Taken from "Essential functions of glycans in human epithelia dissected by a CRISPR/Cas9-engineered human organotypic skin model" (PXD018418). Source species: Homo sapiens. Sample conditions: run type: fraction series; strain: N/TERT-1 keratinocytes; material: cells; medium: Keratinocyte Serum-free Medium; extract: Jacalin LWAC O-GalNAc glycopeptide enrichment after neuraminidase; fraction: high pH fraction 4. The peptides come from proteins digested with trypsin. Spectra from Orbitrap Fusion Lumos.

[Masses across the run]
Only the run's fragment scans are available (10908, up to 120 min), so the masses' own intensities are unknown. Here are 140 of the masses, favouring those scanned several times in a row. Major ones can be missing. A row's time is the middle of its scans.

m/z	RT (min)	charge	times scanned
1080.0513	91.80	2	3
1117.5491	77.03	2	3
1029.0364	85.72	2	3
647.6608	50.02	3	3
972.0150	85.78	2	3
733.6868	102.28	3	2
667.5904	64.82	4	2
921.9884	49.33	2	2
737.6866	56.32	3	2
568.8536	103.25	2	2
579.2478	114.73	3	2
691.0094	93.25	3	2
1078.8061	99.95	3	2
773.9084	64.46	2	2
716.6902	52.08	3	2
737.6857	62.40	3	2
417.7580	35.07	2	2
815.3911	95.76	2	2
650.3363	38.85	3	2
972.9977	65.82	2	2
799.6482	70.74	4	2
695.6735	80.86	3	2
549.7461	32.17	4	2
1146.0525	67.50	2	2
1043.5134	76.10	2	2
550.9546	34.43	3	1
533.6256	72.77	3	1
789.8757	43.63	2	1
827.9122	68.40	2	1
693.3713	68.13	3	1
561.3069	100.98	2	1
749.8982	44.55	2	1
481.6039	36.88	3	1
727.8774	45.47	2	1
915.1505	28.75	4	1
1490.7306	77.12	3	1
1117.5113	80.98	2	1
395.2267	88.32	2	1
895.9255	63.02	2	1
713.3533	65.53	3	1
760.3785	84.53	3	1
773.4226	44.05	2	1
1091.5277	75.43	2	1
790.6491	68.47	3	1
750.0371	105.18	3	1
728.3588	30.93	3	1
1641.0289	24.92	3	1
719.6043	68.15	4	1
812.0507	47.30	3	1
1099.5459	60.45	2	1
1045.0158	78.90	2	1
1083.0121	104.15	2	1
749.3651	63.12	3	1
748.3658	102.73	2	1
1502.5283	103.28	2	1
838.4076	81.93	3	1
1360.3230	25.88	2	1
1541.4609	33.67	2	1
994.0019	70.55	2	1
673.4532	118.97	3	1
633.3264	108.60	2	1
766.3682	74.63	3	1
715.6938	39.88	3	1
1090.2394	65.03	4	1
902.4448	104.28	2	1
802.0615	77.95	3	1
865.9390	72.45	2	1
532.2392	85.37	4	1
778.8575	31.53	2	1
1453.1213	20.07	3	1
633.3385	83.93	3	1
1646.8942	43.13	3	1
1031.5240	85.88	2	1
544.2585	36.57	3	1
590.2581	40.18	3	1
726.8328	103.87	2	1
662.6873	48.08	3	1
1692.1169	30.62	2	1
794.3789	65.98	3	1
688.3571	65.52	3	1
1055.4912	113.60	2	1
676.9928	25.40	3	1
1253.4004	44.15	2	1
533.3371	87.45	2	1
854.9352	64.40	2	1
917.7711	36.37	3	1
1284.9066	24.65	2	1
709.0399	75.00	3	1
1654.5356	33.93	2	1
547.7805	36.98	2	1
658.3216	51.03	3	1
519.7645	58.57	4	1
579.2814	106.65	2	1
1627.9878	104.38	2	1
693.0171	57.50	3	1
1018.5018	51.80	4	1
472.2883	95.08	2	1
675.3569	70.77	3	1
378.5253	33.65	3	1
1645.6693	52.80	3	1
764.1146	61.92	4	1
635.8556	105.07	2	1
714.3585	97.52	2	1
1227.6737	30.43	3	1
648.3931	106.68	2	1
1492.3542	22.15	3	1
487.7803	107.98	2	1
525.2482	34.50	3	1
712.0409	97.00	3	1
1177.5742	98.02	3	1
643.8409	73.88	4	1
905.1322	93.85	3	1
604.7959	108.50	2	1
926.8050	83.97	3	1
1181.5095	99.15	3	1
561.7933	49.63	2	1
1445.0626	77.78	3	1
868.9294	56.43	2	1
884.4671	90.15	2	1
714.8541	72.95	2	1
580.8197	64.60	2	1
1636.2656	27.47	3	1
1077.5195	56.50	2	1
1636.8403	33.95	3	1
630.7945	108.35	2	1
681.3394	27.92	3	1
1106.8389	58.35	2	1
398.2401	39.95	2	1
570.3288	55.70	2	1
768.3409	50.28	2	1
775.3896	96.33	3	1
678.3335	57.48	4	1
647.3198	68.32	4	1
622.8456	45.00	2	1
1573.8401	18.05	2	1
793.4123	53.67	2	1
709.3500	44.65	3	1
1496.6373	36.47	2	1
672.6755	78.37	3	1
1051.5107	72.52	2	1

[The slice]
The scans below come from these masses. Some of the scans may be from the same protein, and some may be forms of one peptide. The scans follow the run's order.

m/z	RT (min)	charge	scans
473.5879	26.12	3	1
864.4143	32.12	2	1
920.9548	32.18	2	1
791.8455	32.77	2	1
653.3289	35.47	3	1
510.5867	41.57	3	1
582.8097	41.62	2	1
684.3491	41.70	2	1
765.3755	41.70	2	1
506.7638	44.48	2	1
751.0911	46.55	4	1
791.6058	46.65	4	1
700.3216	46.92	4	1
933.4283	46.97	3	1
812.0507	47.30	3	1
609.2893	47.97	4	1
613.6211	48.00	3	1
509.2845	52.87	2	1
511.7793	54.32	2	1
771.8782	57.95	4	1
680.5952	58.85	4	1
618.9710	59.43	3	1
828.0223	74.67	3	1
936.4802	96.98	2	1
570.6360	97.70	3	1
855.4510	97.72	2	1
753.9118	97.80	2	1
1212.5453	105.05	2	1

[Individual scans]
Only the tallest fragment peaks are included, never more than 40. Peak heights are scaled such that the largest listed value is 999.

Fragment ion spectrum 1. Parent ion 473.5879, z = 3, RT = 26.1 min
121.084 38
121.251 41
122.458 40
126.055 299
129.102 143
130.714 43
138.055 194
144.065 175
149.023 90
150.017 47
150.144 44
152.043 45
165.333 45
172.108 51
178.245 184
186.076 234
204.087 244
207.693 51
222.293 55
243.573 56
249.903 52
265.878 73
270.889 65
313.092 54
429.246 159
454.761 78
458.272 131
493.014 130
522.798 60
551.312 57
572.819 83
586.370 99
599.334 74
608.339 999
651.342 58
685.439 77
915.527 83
ID: ATQTEVKPSVR plus O-linked sugar of composition HexNAc1 (+203.079 Da), site not determined [very likely]
Ions assigned: y4 (458.272), y5 +K (586.370), y6 +V (685.439), y8 +TE (915.527), y10 2+ +TQ (572.819), y3-H2O 2+ (172.108), HexNAc fragment oxonium (138.055), HexNAc fragment oxonium (144.065), HexNAc-H2O oxonium (186.076), HexNAc oxonium (204.087), Y0 2+ (608.339)

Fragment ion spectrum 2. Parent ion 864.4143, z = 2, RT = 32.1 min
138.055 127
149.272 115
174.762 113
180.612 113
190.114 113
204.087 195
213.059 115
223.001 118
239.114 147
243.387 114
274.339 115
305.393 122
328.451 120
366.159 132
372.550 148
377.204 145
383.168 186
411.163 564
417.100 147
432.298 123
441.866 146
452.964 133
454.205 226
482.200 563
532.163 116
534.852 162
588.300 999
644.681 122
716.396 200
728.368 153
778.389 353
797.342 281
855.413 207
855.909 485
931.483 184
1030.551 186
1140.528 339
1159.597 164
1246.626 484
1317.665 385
ID: GDTHASEVSQKPNTEK [near certain]
Ions assigned: y3 +TEK (377.204), y5 +PN (588.300), y6 +K (716.396), y8 +SQ (931.483), y9 +V (1030.551), y10 +E (1159.597), y11 +S (1246.626), y12 +A (1317.665), y14 2+ +TH (778.389), b4 (411.163), b5 +A (482.200), b8 +SEV (797.342), b11 +SQK (1140.528), a4 (383.168), a5 (454.205), precursor-H2O 2+ (855.413), internal TH (239.114)

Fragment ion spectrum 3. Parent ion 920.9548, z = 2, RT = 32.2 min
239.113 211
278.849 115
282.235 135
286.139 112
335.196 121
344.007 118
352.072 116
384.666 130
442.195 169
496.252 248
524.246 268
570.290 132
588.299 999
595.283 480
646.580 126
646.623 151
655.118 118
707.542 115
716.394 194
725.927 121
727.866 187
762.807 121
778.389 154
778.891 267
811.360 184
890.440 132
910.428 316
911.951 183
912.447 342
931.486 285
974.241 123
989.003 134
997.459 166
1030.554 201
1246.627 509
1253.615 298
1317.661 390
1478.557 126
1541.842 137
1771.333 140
Relative to scan 2, this peptide measures about 113.08 Da heavier. The peaks in common include that scan's y5, y6, y8, y9, y11, y12 and y14 2+. Moved by the same mass: that scan's b4 to 524.246 (b5 here), b5 to 595.283 (b6 here), b8 to 910.428 (b9 here), b11 to 1253.615 (b12 here).
ID: IGDTHASEVSQKPNTEK [near certain]
Ions assigned: y5 (588.299), y6 +K (716.394), y8 +SQ (931.486), y9 +V (1030.554), y11 +SE (1246.627), y12 +A (1317.661), y13 2+ +H (727.866), y14 2+ +T (778.389), b3 +IGD (286.139), b5 +TH (524.246), b6 +A (595.283), b8 +SE (811.360), b9 +V (910.428), b10 +S (997.459), b12 +QK (1253.615), y5-H2O (570.290), a5 (496.252), precursor-H2O 2+ (911.951), precursor-NH3 2+ (912.447), internal TH (239.113), internal PNTE (442.195), y14 2+ M+1 (778.891)

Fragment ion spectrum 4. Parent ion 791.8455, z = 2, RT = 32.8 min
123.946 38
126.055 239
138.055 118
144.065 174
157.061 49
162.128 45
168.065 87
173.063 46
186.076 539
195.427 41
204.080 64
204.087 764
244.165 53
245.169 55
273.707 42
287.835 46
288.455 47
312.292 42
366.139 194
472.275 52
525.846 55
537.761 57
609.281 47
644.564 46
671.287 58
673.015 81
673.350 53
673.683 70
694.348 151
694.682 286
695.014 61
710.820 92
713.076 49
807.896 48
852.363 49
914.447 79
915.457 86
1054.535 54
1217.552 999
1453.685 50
ID: unidentified

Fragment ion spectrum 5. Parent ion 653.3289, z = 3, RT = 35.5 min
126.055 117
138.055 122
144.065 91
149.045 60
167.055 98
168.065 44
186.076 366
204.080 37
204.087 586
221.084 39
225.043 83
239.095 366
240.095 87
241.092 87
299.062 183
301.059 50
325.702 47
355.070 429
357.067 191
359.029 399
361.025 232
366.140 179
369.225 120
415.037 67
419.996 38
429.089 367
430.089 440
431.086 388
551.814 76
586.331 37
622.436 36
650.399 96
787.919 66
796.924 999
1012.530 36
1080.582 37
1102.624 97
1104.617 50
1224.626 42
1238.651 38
ID: no peptide assigned

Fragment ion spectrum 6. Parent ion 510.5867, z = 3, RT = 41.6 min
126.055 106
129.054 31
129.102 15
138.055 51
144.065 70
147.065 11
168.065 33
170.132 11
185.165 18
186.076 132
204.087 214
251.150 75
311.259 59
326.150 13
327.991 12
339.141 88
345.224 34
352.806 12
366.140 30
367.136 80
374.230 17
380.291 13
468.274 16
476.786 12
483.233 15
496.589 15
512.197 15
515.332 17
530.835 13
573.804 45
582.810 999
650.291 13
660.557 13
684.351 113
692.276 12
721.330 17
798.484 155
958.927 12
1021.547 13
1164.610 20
ID: GGDHPS(O-HexNAc1Hex1)VAVGIR [very likely]
Ions assigned: y3 +GIR (345.224), y5 +AV (515.332), y8 +PSV (798.484), y9 2+ +H (468.274), b4 (367.136), b7 +PSV (650.291), b8 +A (721.330), a4 (339.141), HexNAc fragment oxonium (138.055), HexNAc fragment oxonium (144.065), HexNAc-2H2O oxonium (168.065), HexNAc-H2O oxonium (186.076), HexNAc oxonium (204.087), HexHexNAc oxonium (366.140), Y0 2+ (582.810), Y1 2+ (684.351), Y0 (1164.610)

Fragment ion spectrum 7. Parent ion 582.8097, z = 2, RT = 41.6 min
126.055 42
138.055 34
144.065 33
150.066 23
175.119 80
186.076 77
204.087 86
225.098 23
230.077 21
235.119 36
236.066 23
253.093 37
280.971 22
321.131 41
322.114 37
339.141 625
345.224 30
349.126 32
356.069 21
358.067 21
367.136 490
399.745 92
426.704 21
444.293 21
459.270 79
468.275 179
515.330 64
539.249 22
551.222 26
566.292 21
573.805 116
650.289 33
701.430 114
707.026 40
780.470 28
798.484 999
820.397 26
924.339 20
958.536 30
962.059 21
ID: GGDHPSVAVGIR [near certain]
Ions assigned: y1 +R (175.119), y3 +GI (345.224), y4 +V (444.293), y5 +A (515.330), y7 +SV (701.430), y8 +P (798.484), y8 2+ (399.745), y9 2+ +H (468.275), b3 +GGD (230.077), b4 +H (367.136), b6 +PS (551.222), b7 +V (650.289), b9 +AV (820.397), y8-H2O (780.470), y9-H2O 2+ (459.270), b4-H2O (349.126), a4 (339.141), precursor-H2O 2+ (573.805), internal DH-CO (225.098), internal HP (235.119), internal DH (253.093)

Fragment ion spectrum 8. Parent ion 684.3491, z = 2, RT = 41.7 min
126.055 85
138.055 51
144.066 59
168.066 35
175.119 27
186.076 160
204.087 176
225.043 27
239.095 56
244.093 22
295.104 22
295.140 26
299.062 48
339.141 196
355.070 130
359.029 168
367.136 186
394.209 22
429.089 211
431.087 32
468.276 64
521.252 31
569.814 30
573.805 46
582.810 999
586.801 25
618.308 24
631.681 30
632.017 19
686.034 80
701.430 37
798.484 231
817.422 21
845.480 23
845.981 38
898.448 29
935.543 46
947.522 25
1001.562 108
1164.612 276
ID: no confident match

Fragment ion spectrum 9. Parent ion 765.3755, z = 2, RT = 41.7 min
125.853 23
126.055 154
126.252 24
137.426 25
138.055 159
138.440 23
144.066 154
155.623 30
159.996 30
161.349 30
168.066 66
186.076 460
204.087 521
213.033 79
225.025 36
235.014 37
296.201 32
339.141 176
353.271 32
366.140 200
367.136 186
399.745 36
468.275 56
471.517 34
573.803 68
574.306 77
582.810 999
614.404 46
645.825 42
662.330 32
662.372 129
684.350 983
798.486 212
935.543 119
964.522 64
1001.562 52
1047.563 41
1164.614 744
ID: unknown

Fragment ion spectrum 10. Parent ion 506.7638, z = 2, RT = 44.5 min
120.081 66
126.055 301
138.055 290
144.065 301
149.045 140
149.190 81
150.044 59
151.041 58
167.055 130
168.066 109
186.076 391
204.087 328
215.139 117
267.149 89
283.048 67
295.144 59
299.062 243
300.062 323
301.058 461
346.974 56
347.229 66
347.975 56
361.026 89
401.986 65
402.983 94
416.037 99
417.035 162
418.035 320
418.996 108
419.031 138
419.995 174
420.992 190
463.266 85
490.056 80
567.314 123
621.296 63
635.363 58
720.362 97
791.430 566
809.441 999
ID: unassigned

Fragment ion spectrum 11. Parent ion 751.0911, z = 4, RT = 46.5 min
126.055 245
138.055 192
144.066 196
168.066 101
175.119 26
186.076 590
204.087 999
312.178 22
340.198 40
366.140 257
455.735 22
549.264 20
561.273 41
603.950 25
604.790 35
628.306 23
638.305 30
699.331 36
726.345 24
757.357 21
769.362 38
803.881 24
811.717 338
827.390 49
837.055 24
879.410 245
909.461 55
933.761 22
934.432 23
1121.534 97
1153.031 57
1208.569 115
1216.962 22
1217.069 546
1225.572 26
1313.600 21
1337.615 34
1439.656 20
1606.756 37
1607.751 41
ID: GAPNKEETPATESPDTGLYYHR plus O-linked sugar of composition HexNAc2Hex1 (+568.212 Da), site not determined [very likely]
Ions assigned: y1 +R (175.119), y2 +H (312.178), y4 +YY (638.305), y7 +TGL (909.461), y9 +PD (1121.534), y9 2+ (561.273), y10 +S (1208.569), y10 2+ (604.790), y11 +E (1337.615), y14 +PAT (1606.756), y14 2+ (803.881), b7 (726.345), b8 +T (827.390), b12 (1225.572), HexNAc fragment oxonium (138.055), HexNAc fragment oxonium (144.066), HexNAc-2H2O oxonium (168.066), HexNAc-H2O oxonium (186.076), HexNAc oxonium (204.087), HexHexNAc oxonium (366.140), Y0 3+ (811.717), Y1 3+ (879.410), Y0 2+ (1217.069), internal PNK (340.198), internal PNKEET (699.331), y14 M+1 (1607.751)

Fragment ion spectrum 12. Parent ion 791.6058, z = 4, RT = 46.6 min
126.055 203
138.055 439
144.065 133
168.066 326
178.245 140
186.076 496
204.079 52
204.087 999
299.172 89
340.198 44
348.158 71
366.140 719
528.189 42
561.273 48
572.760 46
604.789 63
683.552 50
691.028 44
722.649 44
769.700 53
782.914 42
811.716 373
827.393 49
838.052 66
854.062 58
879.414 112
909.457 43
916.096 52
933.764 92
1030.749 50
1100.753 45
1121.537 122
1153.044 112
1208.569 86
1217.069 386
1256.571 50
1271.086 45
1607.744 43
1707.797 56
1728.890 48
ID: unknown

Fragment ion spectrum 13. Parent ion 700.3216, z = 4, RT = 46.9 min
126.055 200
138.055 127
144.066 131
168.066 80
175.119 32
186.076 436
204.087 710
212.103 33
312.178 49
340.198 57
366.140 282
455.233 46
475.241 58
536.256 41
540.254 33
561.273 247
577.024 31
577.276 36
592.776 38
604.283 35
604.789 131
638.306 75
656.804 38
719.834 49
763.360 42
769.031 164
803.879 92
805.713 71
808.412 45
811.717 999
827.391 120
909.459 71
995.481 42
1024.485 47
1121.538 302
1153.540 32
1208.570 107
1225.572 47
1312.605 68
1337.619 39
ID: GAPNKEETPATESPDTGLYYHR, carrying O-linked sugar of composition HexNAc1Hex1 (+365.132 Da) at an undetermined site [very likely]
Ions assigned: y1 +R (175.119), y2 +H (312.178), y3 +Y (475.241), y4 +Y (638.306), y6 +GL (808.412), y7 +T (909.459), y7 2+ (455.233), y8 +D (1024.485), y9 +P (1121.538), y9 2+ (561.273), y10 +S (1208.570), y10 2+ (604.789), y11 +E (1337.619), y12 2+ +T (719.834), y14 2+ +PA (803.879), y14 3+ (536.256), y20 3+ (769.031), y20 4+ (577.024), b8 (827.391), b10 +PA (995.481), b12 +TE (1225.572), b13 +S (1312.605), b13 2+ (656.804), b11-NH3 2+ (540.254), b12-H2O 2+ (604.283), HexNAc fragment oxonium (138.055), HexNAc fragment oxonium (144.066), HexNAc-2H2O oxonium (168.066), HexNAc-H2O oxonium (186.076), HexNAc oxonium (204.087), HexHexNAc oxonium (366.140), Y0 3+ (811.717), internal PN (212.103), internal PNK (340.198), internal LYYH (577.276)

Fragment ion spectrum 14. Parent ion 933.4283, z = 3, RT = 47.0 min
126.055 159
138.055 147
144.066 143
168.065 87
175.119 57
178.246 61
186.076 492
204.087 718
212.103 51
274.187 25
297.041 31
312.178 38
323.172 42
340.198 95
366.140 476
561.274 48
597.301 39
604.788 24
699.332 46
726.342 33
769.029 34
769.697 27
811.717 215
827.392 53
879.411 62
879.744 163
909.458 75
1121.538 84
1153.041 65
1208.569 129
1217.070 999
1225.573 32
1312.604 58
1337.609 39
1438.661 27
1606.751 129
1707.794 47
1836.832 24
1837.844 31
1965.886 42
ID: GAPNKEETPATESPDTGLYYHR with O-linked sugar of composition HexNAc1Hex1 (+365.132 Da); the site is not settled [very likely]
Ions assigned: y1 +R (175.119), y2 +H (312.178), y7 (909.458), y9 +PD (1121.538), y9 2+ (561.274), y10 +S (1208.569), y10 2+ (604.788), y11 +E (1337.609), y12 +T (1438.661), y14 +PA (1606.751), y15 +T (1707.794), y16 +E (1836.832), y17 +E (1965.886), y20 2+ +PNK (1153.041), y20 3+ (769.029), b6 (597.301), b7 +E (726.342), b8 +T (827.392), b12 (1225.573), b13 +S (1312.604), HexNAc fragment oxonium (138.055), HexNAc fragment oxonium (144.066), HexNAc-2H2O oxonium (168.065), HexNAc-H2O oxonium (186.076), HexNAc oxonium (204.087), HexHexNAc oxonium (366.140), Y0 3+ (811.717), Y1 3+ (879.411), Y0 2+ (1217.070), internal PN (212.103), internal PNK (340.198), internal PNKEET (699.332), Y1 3+ M+1 (879.744), y16 M+1 (1837.844)

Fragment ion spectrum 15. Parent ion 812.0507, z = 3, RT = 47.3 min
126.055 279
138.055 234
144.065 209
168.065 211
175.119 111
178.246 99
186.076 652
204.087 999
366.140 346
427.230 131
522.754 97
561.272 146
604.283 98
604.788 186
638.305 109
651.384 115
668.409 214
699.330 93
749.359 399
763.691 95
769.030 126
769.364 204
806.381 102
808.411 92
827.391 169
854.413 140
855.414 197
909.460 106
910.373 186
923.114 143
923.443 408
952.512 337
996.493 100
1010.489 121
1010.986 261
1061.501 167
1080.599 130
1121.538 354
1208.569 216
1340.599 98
ID: GAPNKEETPATESPDTGLYYHR via the M+1 peak [very likely]
Ions assigned: y1 +R (175.119), y4 +YYH (638.305), y6 +GL (808.411), y7 +T (909.460), y9 +PD (1121.538), y9 2+ (561.272), y10 +S (1208.569), y10 2+ (604.788), y20 3+ (769.030), b8 (827.391), b12-H2O 2+ (604.283), internal PNKEET (699.330), y20 3+ M+1 (769.364)

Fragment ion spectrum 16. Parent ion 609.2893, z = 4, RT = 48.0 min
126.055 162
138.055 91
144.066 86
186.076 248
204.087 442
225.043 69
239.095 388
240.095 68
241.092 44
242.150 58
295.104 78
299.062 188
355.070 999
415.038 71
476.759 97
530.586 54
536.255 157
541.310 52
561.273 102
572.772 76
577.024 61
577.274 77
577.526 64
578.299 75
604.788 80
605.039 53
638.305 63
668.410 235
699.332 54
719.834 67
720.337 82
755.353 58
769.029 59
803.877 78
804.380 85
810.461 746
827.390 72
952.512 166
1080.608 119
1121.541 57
ID: GAPNKEETPATESPDTGLYYHR via the M+1 peak [very likely]
Ions assigned: y4 (638.305), y9 (1121.541), y9 2+ (561.273), y10 2+ +S (604.788), y12 2+ +TE (719.834), y13 2+ +A (755.353), y14 2+ +P (803.877), y14 3+ (536.255), y20 3+ (769.029), y20 4+ (577.024), b8 (827.390), y20 4+ M+1 (577.274), y20 4+ M+2 (577.526), y12 2+ M+1 (720.337), y14 2+ M+1 (804.380)

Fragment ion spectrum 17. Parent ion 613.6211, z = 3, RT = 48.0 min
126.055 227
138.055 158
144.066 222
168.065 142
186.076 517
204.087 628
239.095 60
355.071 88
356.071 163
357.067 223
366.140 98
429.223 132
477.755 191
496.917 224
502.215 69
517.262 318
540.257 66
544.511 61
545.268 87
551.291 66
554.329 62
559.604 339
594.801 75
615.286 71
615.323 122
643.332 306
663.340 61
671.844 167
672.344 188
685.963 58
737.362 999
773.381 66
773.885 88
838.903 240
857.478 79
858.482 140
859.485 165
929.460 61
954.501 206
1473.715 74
ID: MGPSFPSPKPGSER plus O-linked sugar of composition HexNAc1Hex1 (+365.132 Da), site not determined [very likely]
Ions assigned: y5 (545.268), y8 2+ +SPK (429.223), y9 +P (954.501), y9 2+ (477.755), y10 2+ +F (551.291), y11 2+ +S (594.801), y12 2+ +P (643.332), y13 2+ +G (671.844), b9 (929.460), b5-H2O (502.215), HexNAc fragment oxonium (138.055), HexNAc fragment oxonium (144.066), HexNAc-2H2O oxonium (168.065), HexNAc-H2O oxonium (186.076), HexNAc oxonium (204.087), HexHexNAc oxonium (366.140), Y1 3+ (559.604), Y0 2+ (737.362), Y1 2+ (838.903), Y0 (1473.715), y13 2+ M+1 (672.344)

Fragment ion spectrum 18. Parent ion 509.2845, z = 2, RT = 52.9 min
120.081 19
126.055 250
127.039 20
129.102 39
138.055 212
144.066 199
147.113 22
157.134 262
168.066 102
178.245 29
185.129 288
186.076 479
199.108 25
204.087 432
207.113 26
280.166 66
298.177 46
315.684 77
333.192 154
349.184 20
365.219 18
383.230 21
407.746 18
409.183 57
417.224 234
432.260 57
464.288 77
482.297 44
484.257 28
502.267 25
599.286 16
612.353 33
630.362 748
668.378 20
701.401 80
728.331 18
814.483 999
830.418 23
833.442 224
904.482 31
ID: IAPT(O-HexNAc1)VWK [very likely]
Ions assigned: y1 +K (147.113), y2 +W (333.192), y3 +V (432.260), y5 +PT (630.362), y5 2+ (315.684), y6 +A (701.401), b2 +IA (185.129), b4 +PT (383.230), b5 +V (482.297), b6 +W (668.378), y1-H2O (129.102), y5-H2O (612.353), b4-H2O (365.219), b5-H2O (464.288), a2 (157.134), HexNAc fragment oxonium (138.055), HexNAc fragment oxonium (144.066), HexNAc-2H2O oxonium (168.066), HexNAc-H2O oxonium (186.076), HexNAc oxonium (204.087), Y0 2+ (407.746), Y0 (814.483), internal PT (199.108), internal PTV-H2O (280.166), internal PTV (298.177), internal PTVW (484.257)

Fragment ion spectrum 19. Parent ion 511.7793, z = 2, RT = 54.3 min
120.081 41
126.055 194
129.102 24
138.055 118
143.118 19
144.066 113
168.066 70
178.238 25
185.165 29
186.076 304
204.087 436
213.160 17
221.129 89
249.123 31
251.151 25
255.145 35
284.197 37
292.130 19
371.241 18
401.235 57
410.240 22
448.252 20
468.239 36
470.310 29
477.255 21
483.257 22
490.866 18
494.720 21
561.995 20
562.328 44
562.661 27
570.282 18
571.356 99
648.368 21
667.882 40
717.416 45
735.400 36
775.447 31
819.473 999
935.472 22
ID: TFTVVPR + O-linked sugar of composition HexNAc1 (+203.079 Da) (site open) [very likely]
Ions assigned: y3 +VPR (371.241), y4 +V (470.310), y5 +T (571.356), b2 +TF (249.123), y2-NH3 (255.145), a2 (221.129), HexNAc fragment oxonium (138.055), HexNAc fragment oxonium (144.066), HexNAc-2H2O oxonium (168.066), HexNAc-H2O oxonium (186.076), HexNAc oxonium (204.087), Y0 2+ (410.240), Y0 (819.473), imm. F (120.081)

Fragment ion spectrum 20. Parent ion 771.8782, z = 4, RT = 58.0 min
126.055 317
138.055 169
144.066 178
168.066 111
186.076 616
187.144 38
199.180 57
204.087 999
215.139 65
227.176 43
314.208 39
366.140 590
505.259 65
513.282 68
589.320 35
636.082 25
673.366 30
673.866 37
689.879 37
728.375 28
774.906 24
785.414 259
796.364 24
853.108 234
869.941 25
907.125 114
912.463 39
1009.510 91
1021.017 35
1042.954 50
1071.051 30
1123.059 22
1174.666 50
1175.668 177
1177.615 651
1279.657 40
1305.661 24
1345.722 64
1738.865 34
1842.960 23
ID: unassigned

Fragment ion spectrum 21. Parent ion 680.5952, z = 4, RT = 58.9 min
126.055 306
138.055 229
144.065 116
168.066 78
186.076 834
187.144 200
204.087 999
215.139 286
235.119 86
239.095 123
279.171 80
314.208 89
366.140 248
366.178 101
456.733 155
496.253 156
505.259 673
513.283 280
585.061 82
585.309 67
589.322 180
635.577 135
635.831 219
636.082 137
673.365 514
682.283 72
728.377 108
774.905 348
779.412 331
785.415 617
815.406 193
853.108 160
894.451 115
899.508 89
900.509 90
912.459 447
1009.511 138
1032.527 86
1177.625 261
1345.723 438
ID: no peptide assigned

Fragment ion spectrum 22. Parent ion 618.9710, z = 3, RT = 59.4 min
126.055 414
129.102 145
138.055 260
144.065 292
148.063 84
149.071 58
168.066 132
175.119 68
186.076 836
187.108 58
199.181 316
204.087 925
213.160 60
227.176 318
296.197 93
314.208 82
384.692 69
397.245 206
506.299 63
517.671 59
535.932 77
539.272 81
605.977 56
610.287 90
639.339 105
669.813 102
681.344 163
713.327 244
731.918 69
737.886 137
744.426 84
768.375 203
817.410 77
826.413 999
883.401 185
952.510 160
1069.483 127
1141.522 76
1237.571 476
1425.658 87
ID: LLSTPAWDSPANSHR + O-linked sugar of composition HexNAc1 (+203.079 Da) (site open) [very likely]
Ions assigned: y1 +R (175.119), y6 (681.344), y7 +S (768.375), y7 2+ (384.692), y8 +D (883.401), y9 +W (1069.483), y11 +PA (1237.571), y12 2+ +T (669.813), y13 +S (1425.658), y13 2+ (713.327), b2 +LL (227.176), b3 +S (314.208), y11-H2O 2+ (610.287), b3-H2O (296.197), b4-H2O (397.245), a2 (199.181), HexNAc fragment oxonium (138.055), HexNAc fragment oxonium (144.065), HexNAc-2H2O oxonium (168.066), HexNAc-H2O oxonium (186.076), HexNAc oxonium (204.087), Y0 2+ (826.413)

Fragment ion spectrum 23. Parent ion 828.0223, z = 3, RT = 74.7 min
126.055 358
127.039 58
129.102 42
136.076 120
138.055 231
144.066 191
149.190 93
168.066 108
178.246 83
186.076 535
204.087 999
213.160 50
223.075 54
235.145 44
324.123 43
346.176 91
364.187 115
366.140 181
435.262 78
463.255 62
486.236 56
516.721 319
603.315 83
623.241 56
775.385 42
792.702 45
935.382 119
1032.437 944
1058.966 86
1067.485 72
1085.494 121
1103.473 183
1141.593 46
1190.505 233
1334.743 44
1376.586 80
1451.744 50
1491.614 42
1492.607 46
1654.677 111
ID: LSYVYDWSAPPSQC(cam)C(cam)QR with O-linked sugar of composition HexNAc1Hex1 (+365.132 Da); the site is not settled [very likely]
Ions assigned: y4 (623.241), y7 +PSQ (935.382), y8 +P (1032.437), y8 2+ (516.721), y9 +A (1103.473), y10 +S (1190.505), y11 +W (1376.586), y12 +D (1491.614), y13 +Y (1654.677), b3 +LSY (364.187), b4 +V (463.255), b9 (1085.494), b3-H2O (346.176), b9-H2O (1067.485), a4 (435.262), HexNAc fragment oxonium (138.055), HexNAc fragment oxonium (144.066), HexNAc-2H2O oxonium (168.066), HexNAc-H2O oxonium (186.076), HexNAc oxonium (204.087), HexHexNAc oxonium (366.140), Y0 2+ (1058.966), imm. Y (136.076), y12 M+1 (1492.607)

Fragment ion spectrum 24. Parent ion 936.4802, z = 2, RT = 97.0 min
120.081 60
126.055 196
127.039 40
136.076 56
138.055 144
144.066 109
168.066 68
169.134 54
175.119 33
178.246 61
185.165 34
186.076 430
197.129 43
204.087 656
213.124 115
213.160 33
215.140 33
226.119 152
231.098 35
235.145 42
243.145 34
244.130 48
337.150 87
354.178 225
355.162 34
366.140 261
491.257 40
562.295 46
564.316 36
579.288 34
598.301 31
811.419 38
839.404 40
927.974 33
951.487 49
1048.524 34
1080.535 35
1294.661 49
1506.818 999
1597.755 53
ID: LVTLEEFLASTQR with O-linked sugar of composition HexNAc1Hex1 (+365.132 Da); the site is not settled [very likely]
Ions assigned: y1 +R (175.119), y4 +STQ (491.257), y5 +A (562.295), y8 +EFL (951.487), y9 +E (1080.535), y11 +TL (1294.661), b2 +LV (213.160), a2 (185.165), HexNAc fragment oxonium (138.055), HexNAc fragment oxonium (144.066), HexNAc-2H2O oxonium (168.066), HexNAc-H2O oxonium (186.076), HexNAc oxonium (204.087), HexHexNAc oxonium (366.140), Y0 (1506.818), internal TL-H2O (197.129), internal TL (215.140), imm. F (120.081)

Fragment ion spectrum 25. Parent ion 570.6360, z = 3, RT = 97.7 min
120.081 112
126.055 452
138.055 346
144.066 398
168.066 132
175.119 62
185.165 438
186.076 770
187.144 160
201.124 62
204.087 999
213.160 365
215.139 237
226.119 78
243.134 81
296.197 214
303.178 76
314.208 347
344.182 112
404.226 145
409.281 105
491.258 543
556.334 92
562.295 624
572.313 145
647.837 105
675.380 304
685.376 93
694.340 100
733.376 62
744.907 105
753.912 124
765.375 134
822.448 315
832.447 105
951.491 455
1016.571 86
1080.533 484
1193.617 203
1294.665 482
ID: LVTLEEFLASTQR with O-linked sugar of composition HexNAc1 (+203.079 Da); the site is not settled [very likely]
Ions assigned: y1 +R (175.119), y2 +Q (303.178), y3 +T (404.226), y4 +S (491.258), y5 +A (562.295), y6 +L (675.380), y7 +F (822.448), y8 +E (951.491), y9 +E (1080.533), y10 +L (1193.617), y11 +T (1294.665), y11 2+ (647.837), b2 +LV (213.160), b3 +T (314.208), b5 +LE (556.334), b6 +E (685.376), b7 +F (832.447), b9 +LA (1016.571), b3-H2O (296.197), b4-H2O (409.281), a2 (185.165), HexNAc fragment oxonium (138.055), HexNAc fragment oxonium (144.066), HexNAc-2H2O oxonium (168.066), HexNAc-H2O oxonium (186.076), HexNAc oxonium (204.087), Y0 2+ (753.912), internal TL-CO (187.144), internal VT (201.124), internal TL (215.139), internal LE (243.134), internal TLE (344.182), imm. F (120.081)

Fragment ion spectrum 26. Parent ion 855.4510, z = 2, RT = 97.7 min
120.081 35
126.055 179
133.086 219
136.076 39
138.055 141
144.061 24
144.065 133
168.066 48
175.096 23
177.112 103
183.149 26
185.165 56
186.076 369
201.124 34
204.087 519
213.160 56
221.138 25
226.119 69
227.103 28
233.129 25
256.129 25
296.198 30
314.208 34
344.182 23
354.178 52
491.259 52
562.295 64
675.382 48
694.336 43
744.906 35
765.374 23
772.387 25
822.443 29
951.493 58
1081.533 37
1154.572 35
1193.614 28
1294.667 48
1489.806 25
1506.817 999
ID: LVTLEEFLASTQR with O-linked sugar of composition HexNAc1 (+203.079 Da) (unlocalised) [very likely]
Ions assigned: y4 (491.259), y5 +A (562.295), y6 +L (675.382), y7 +F (822.443), y8 +E (951.493), y10 +LE (1193.614), y11 +T (1294.667), b2 +LV (213.160), b3 +T (314.208), b3-H2O (296.198), a2 (185.165), HexNAc fragment oxonium (138.055), HexNAc fragment oxonium (144.065), HexNAc-2H2O oxonium (168.066), HexNAc-H2O oxonium (186.076), HexNAc oxonium (204.087), Y0 (1506.817), internal VT (201.124), internal TLE (344.182), imm. F (120.081)

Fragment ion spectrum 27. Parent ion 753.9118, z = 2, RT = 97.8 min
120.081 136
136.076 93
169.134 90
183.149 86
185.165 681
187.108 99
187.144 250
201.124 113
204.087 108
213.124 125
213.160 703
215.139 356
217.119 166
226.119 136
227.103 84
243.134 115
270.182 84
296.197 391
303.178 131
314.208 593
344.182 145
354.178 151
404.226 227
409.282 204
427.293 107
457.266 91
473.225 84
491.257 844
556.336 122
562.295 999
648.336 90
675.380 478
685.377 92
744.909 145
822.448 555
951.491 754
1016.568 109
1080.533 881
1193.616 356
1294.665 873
ID: LVTLEEFLASTQR [near certain]
Ions assigned: y2 +QR (303.178), y3 +T (404.226), y4 +S (491.257), y5 +A (562.295), y6 +L (675.380), y7 +F (822.448), y8 +E (951.491), y9 +E (1080.533), y10 +L (1193.616), y11 +T (1294.665), b2 +LV (213.160), b3 +T (314.208), b4 +L (427.293), b5 +E (556.336), b6 +E (685.377), b9 +FLA (1016.568), b3-H2O (296.197), b4-H2O (409.282), a2 (185.165), precursor-H2O 2+ (744.909), internal TL-CO (187.144), internal VT (201.124), internal TL (215.139), internal LE (243.134), internal TLE (344.182), internal TLEE (473.225), imm. F (120.081)

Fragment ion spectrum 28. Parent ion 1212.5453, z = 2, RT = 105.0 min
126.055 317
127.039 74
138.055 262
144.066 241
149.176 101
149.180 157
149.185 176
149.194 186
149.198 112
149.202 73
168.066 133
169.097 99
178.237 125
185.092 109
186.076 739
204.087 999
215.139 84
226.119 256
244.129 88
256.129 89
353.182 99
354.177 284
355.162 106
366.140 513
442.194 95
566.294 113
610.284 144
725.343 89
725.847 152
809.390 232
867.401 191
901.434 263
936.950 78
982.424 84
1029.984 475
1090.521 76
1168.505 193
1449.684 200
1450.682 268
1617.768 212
ID: GEAPS(O-HexNAc1Hex1)PAPALWDWDYLDR [very likely]
Ions assigned: y4 (566.294), y6 +WD (867.401), y7 +D (982.424), y8 +W (1168.505), y11 +PAL (1449.684), y11 2+ (725.343), y13 +PA (1617.768), y13 2+ (809.390), y15 2+ +PS (901.434), y16 2+ +A (936.950), b4 (355.162), b5 +S (442.194), b7 +PA (610.284), HexNAc fragment oxonium (138.055), HexNAc fragment oxonium (144.066), HexNAc-2H2O oxonium (168.066), HexNAc-H2O oxonium (186.076), HexNAc oxonium (204.087), HexHexNAc oxonium (366.140), Y0 2+ (1029.984), internal AP (169.097), internal PS (185.092), internal APS (256.129), internal APSP (353.182), y11 2+ M+1 (725.847), y11 M+1 (1450.682)

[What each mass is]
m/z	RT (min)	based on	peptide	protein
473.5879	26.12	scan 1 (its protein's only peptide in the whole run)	ATQTEVKPSVR, carrying O-linked sugar of composition HexNAc1 (+203.079 Da) at an undetermined site	LIPG (rests on one peptide)
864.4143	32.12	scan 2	GDTHASEVSQKPNTEK	MIA3
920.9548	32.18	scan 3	IGDTHASEVSQKPNTEK	MIA3
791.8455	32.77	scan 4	unknown	-
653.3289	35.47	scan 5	unknown	-
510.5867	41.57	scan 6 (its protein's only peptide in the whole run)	GGDHPS(O-HexNAc1Hex1)VAVGIR	MGAT2 (rests on one peptide)
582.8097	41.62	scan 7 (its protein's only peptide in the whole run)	GGDHPSVAVGIR	MGAT2 (rests on one peptide)
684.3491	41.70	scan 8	unknown	-
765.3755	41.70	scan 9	unknown	-
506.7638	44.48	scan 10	unknown	-
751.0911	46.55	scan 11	GAPNKEETPATESPDTGLYYHR + O-linked sugar of composition HexNAc2Hex1 (+568.212 Da) (site open)	NUCB1
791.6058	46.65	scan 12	unknown	-
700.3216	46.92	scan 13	GAPNKEETPATESPDTGLYYHR with O-linked sugar of composition HexNAc1Hex1 (+365.132 Da) (unlocalised)	NUCB1
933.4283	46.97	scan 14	GAPNKEETPATESPDTGLYYHR plus O-linked sugar of composition HexNAc1Hex1 (+365.132 Da), site not determined	NUCB1
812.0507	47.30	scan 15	GAPNKEETPATESPDTGLYYHR via the M+1 peak	NUCB1
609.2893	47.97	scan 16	GAPNKEETPATESPDTGLYYHR via the M+1 peak	NUCB1
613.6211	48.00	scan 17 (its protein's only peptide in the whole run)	MGPSFPSPKPGSER, carrying O-linked sugar of composition HexNAc1Hex1 (+365.132 Da) at an undetermined site	NECTIN2 (rests on one peptide)
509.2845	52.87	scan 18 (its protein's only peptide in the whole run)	IAPT(O-HexNAc1)VWK	QSOX1 (rests on one peptide)
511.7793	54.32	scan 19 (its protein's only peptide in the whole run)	TFTVVPR and O-linked sugar of composition HexNAc1 (+203.079 Da), position not fixed by the fragments	TM2D3 (rests on one peptide)
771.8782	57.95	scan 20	unknown	-
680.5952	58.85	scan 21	unknown	-
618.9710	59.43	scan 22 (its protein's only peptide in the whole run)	LLSTPAWDSPANSHR with O-linked sugar of composition HexNAc1 (+203.079 Da); the site is not settled	ADAMTS7 (rests on one peptide)
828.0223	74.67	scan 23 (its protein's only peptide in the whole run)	LSYVYDWSAPPSQC(cam)C(cam)QR plus O-linked sugar of composition HexNAc1Hex1 (+365.132 Da), site not determined	B3GALT6 (rests on one peptide)
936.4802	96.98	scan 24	LVTLEEFLASTQR + O-linked sugar of composition HexNAc1Hex1 (+365.132 Da) (site open)	NUCB1
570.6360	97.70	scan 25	LVTLEEFLASTQR and O-linked sugar of composition HexNAc1 (+203.079 Da), position not fixed by the fragments	NUCB1
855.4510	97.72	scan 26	LVTLEEFLASTQR and O-linked sugar of composition HexNAc1 (+203.079 Da), position not fixed by the fragments	NUCB1
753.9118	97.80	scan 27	LVTLEEFLASTQR	NUCB1
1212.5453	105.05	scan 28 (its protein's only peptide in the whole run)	GEAPS(O-HexNAc1Hex1)PAPALWDWDYLDR	TMEM44 (rests on one peptide)

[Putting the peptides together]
- Scans 2 and 3: 2 peptides of Transport and Golgi organization protein 1 homolog (MIA3, Q5JRA6). These scans cover residues 1090-1106 of its 1907 residues.
- Scans 11, 13, 14, 15, 16, 24, 25, 26 and 27: 2 peptides of Nucleobindin-1 (NUCB1, Q02818). These scans cover residues 32-53 and 311-323 of its 461 residues.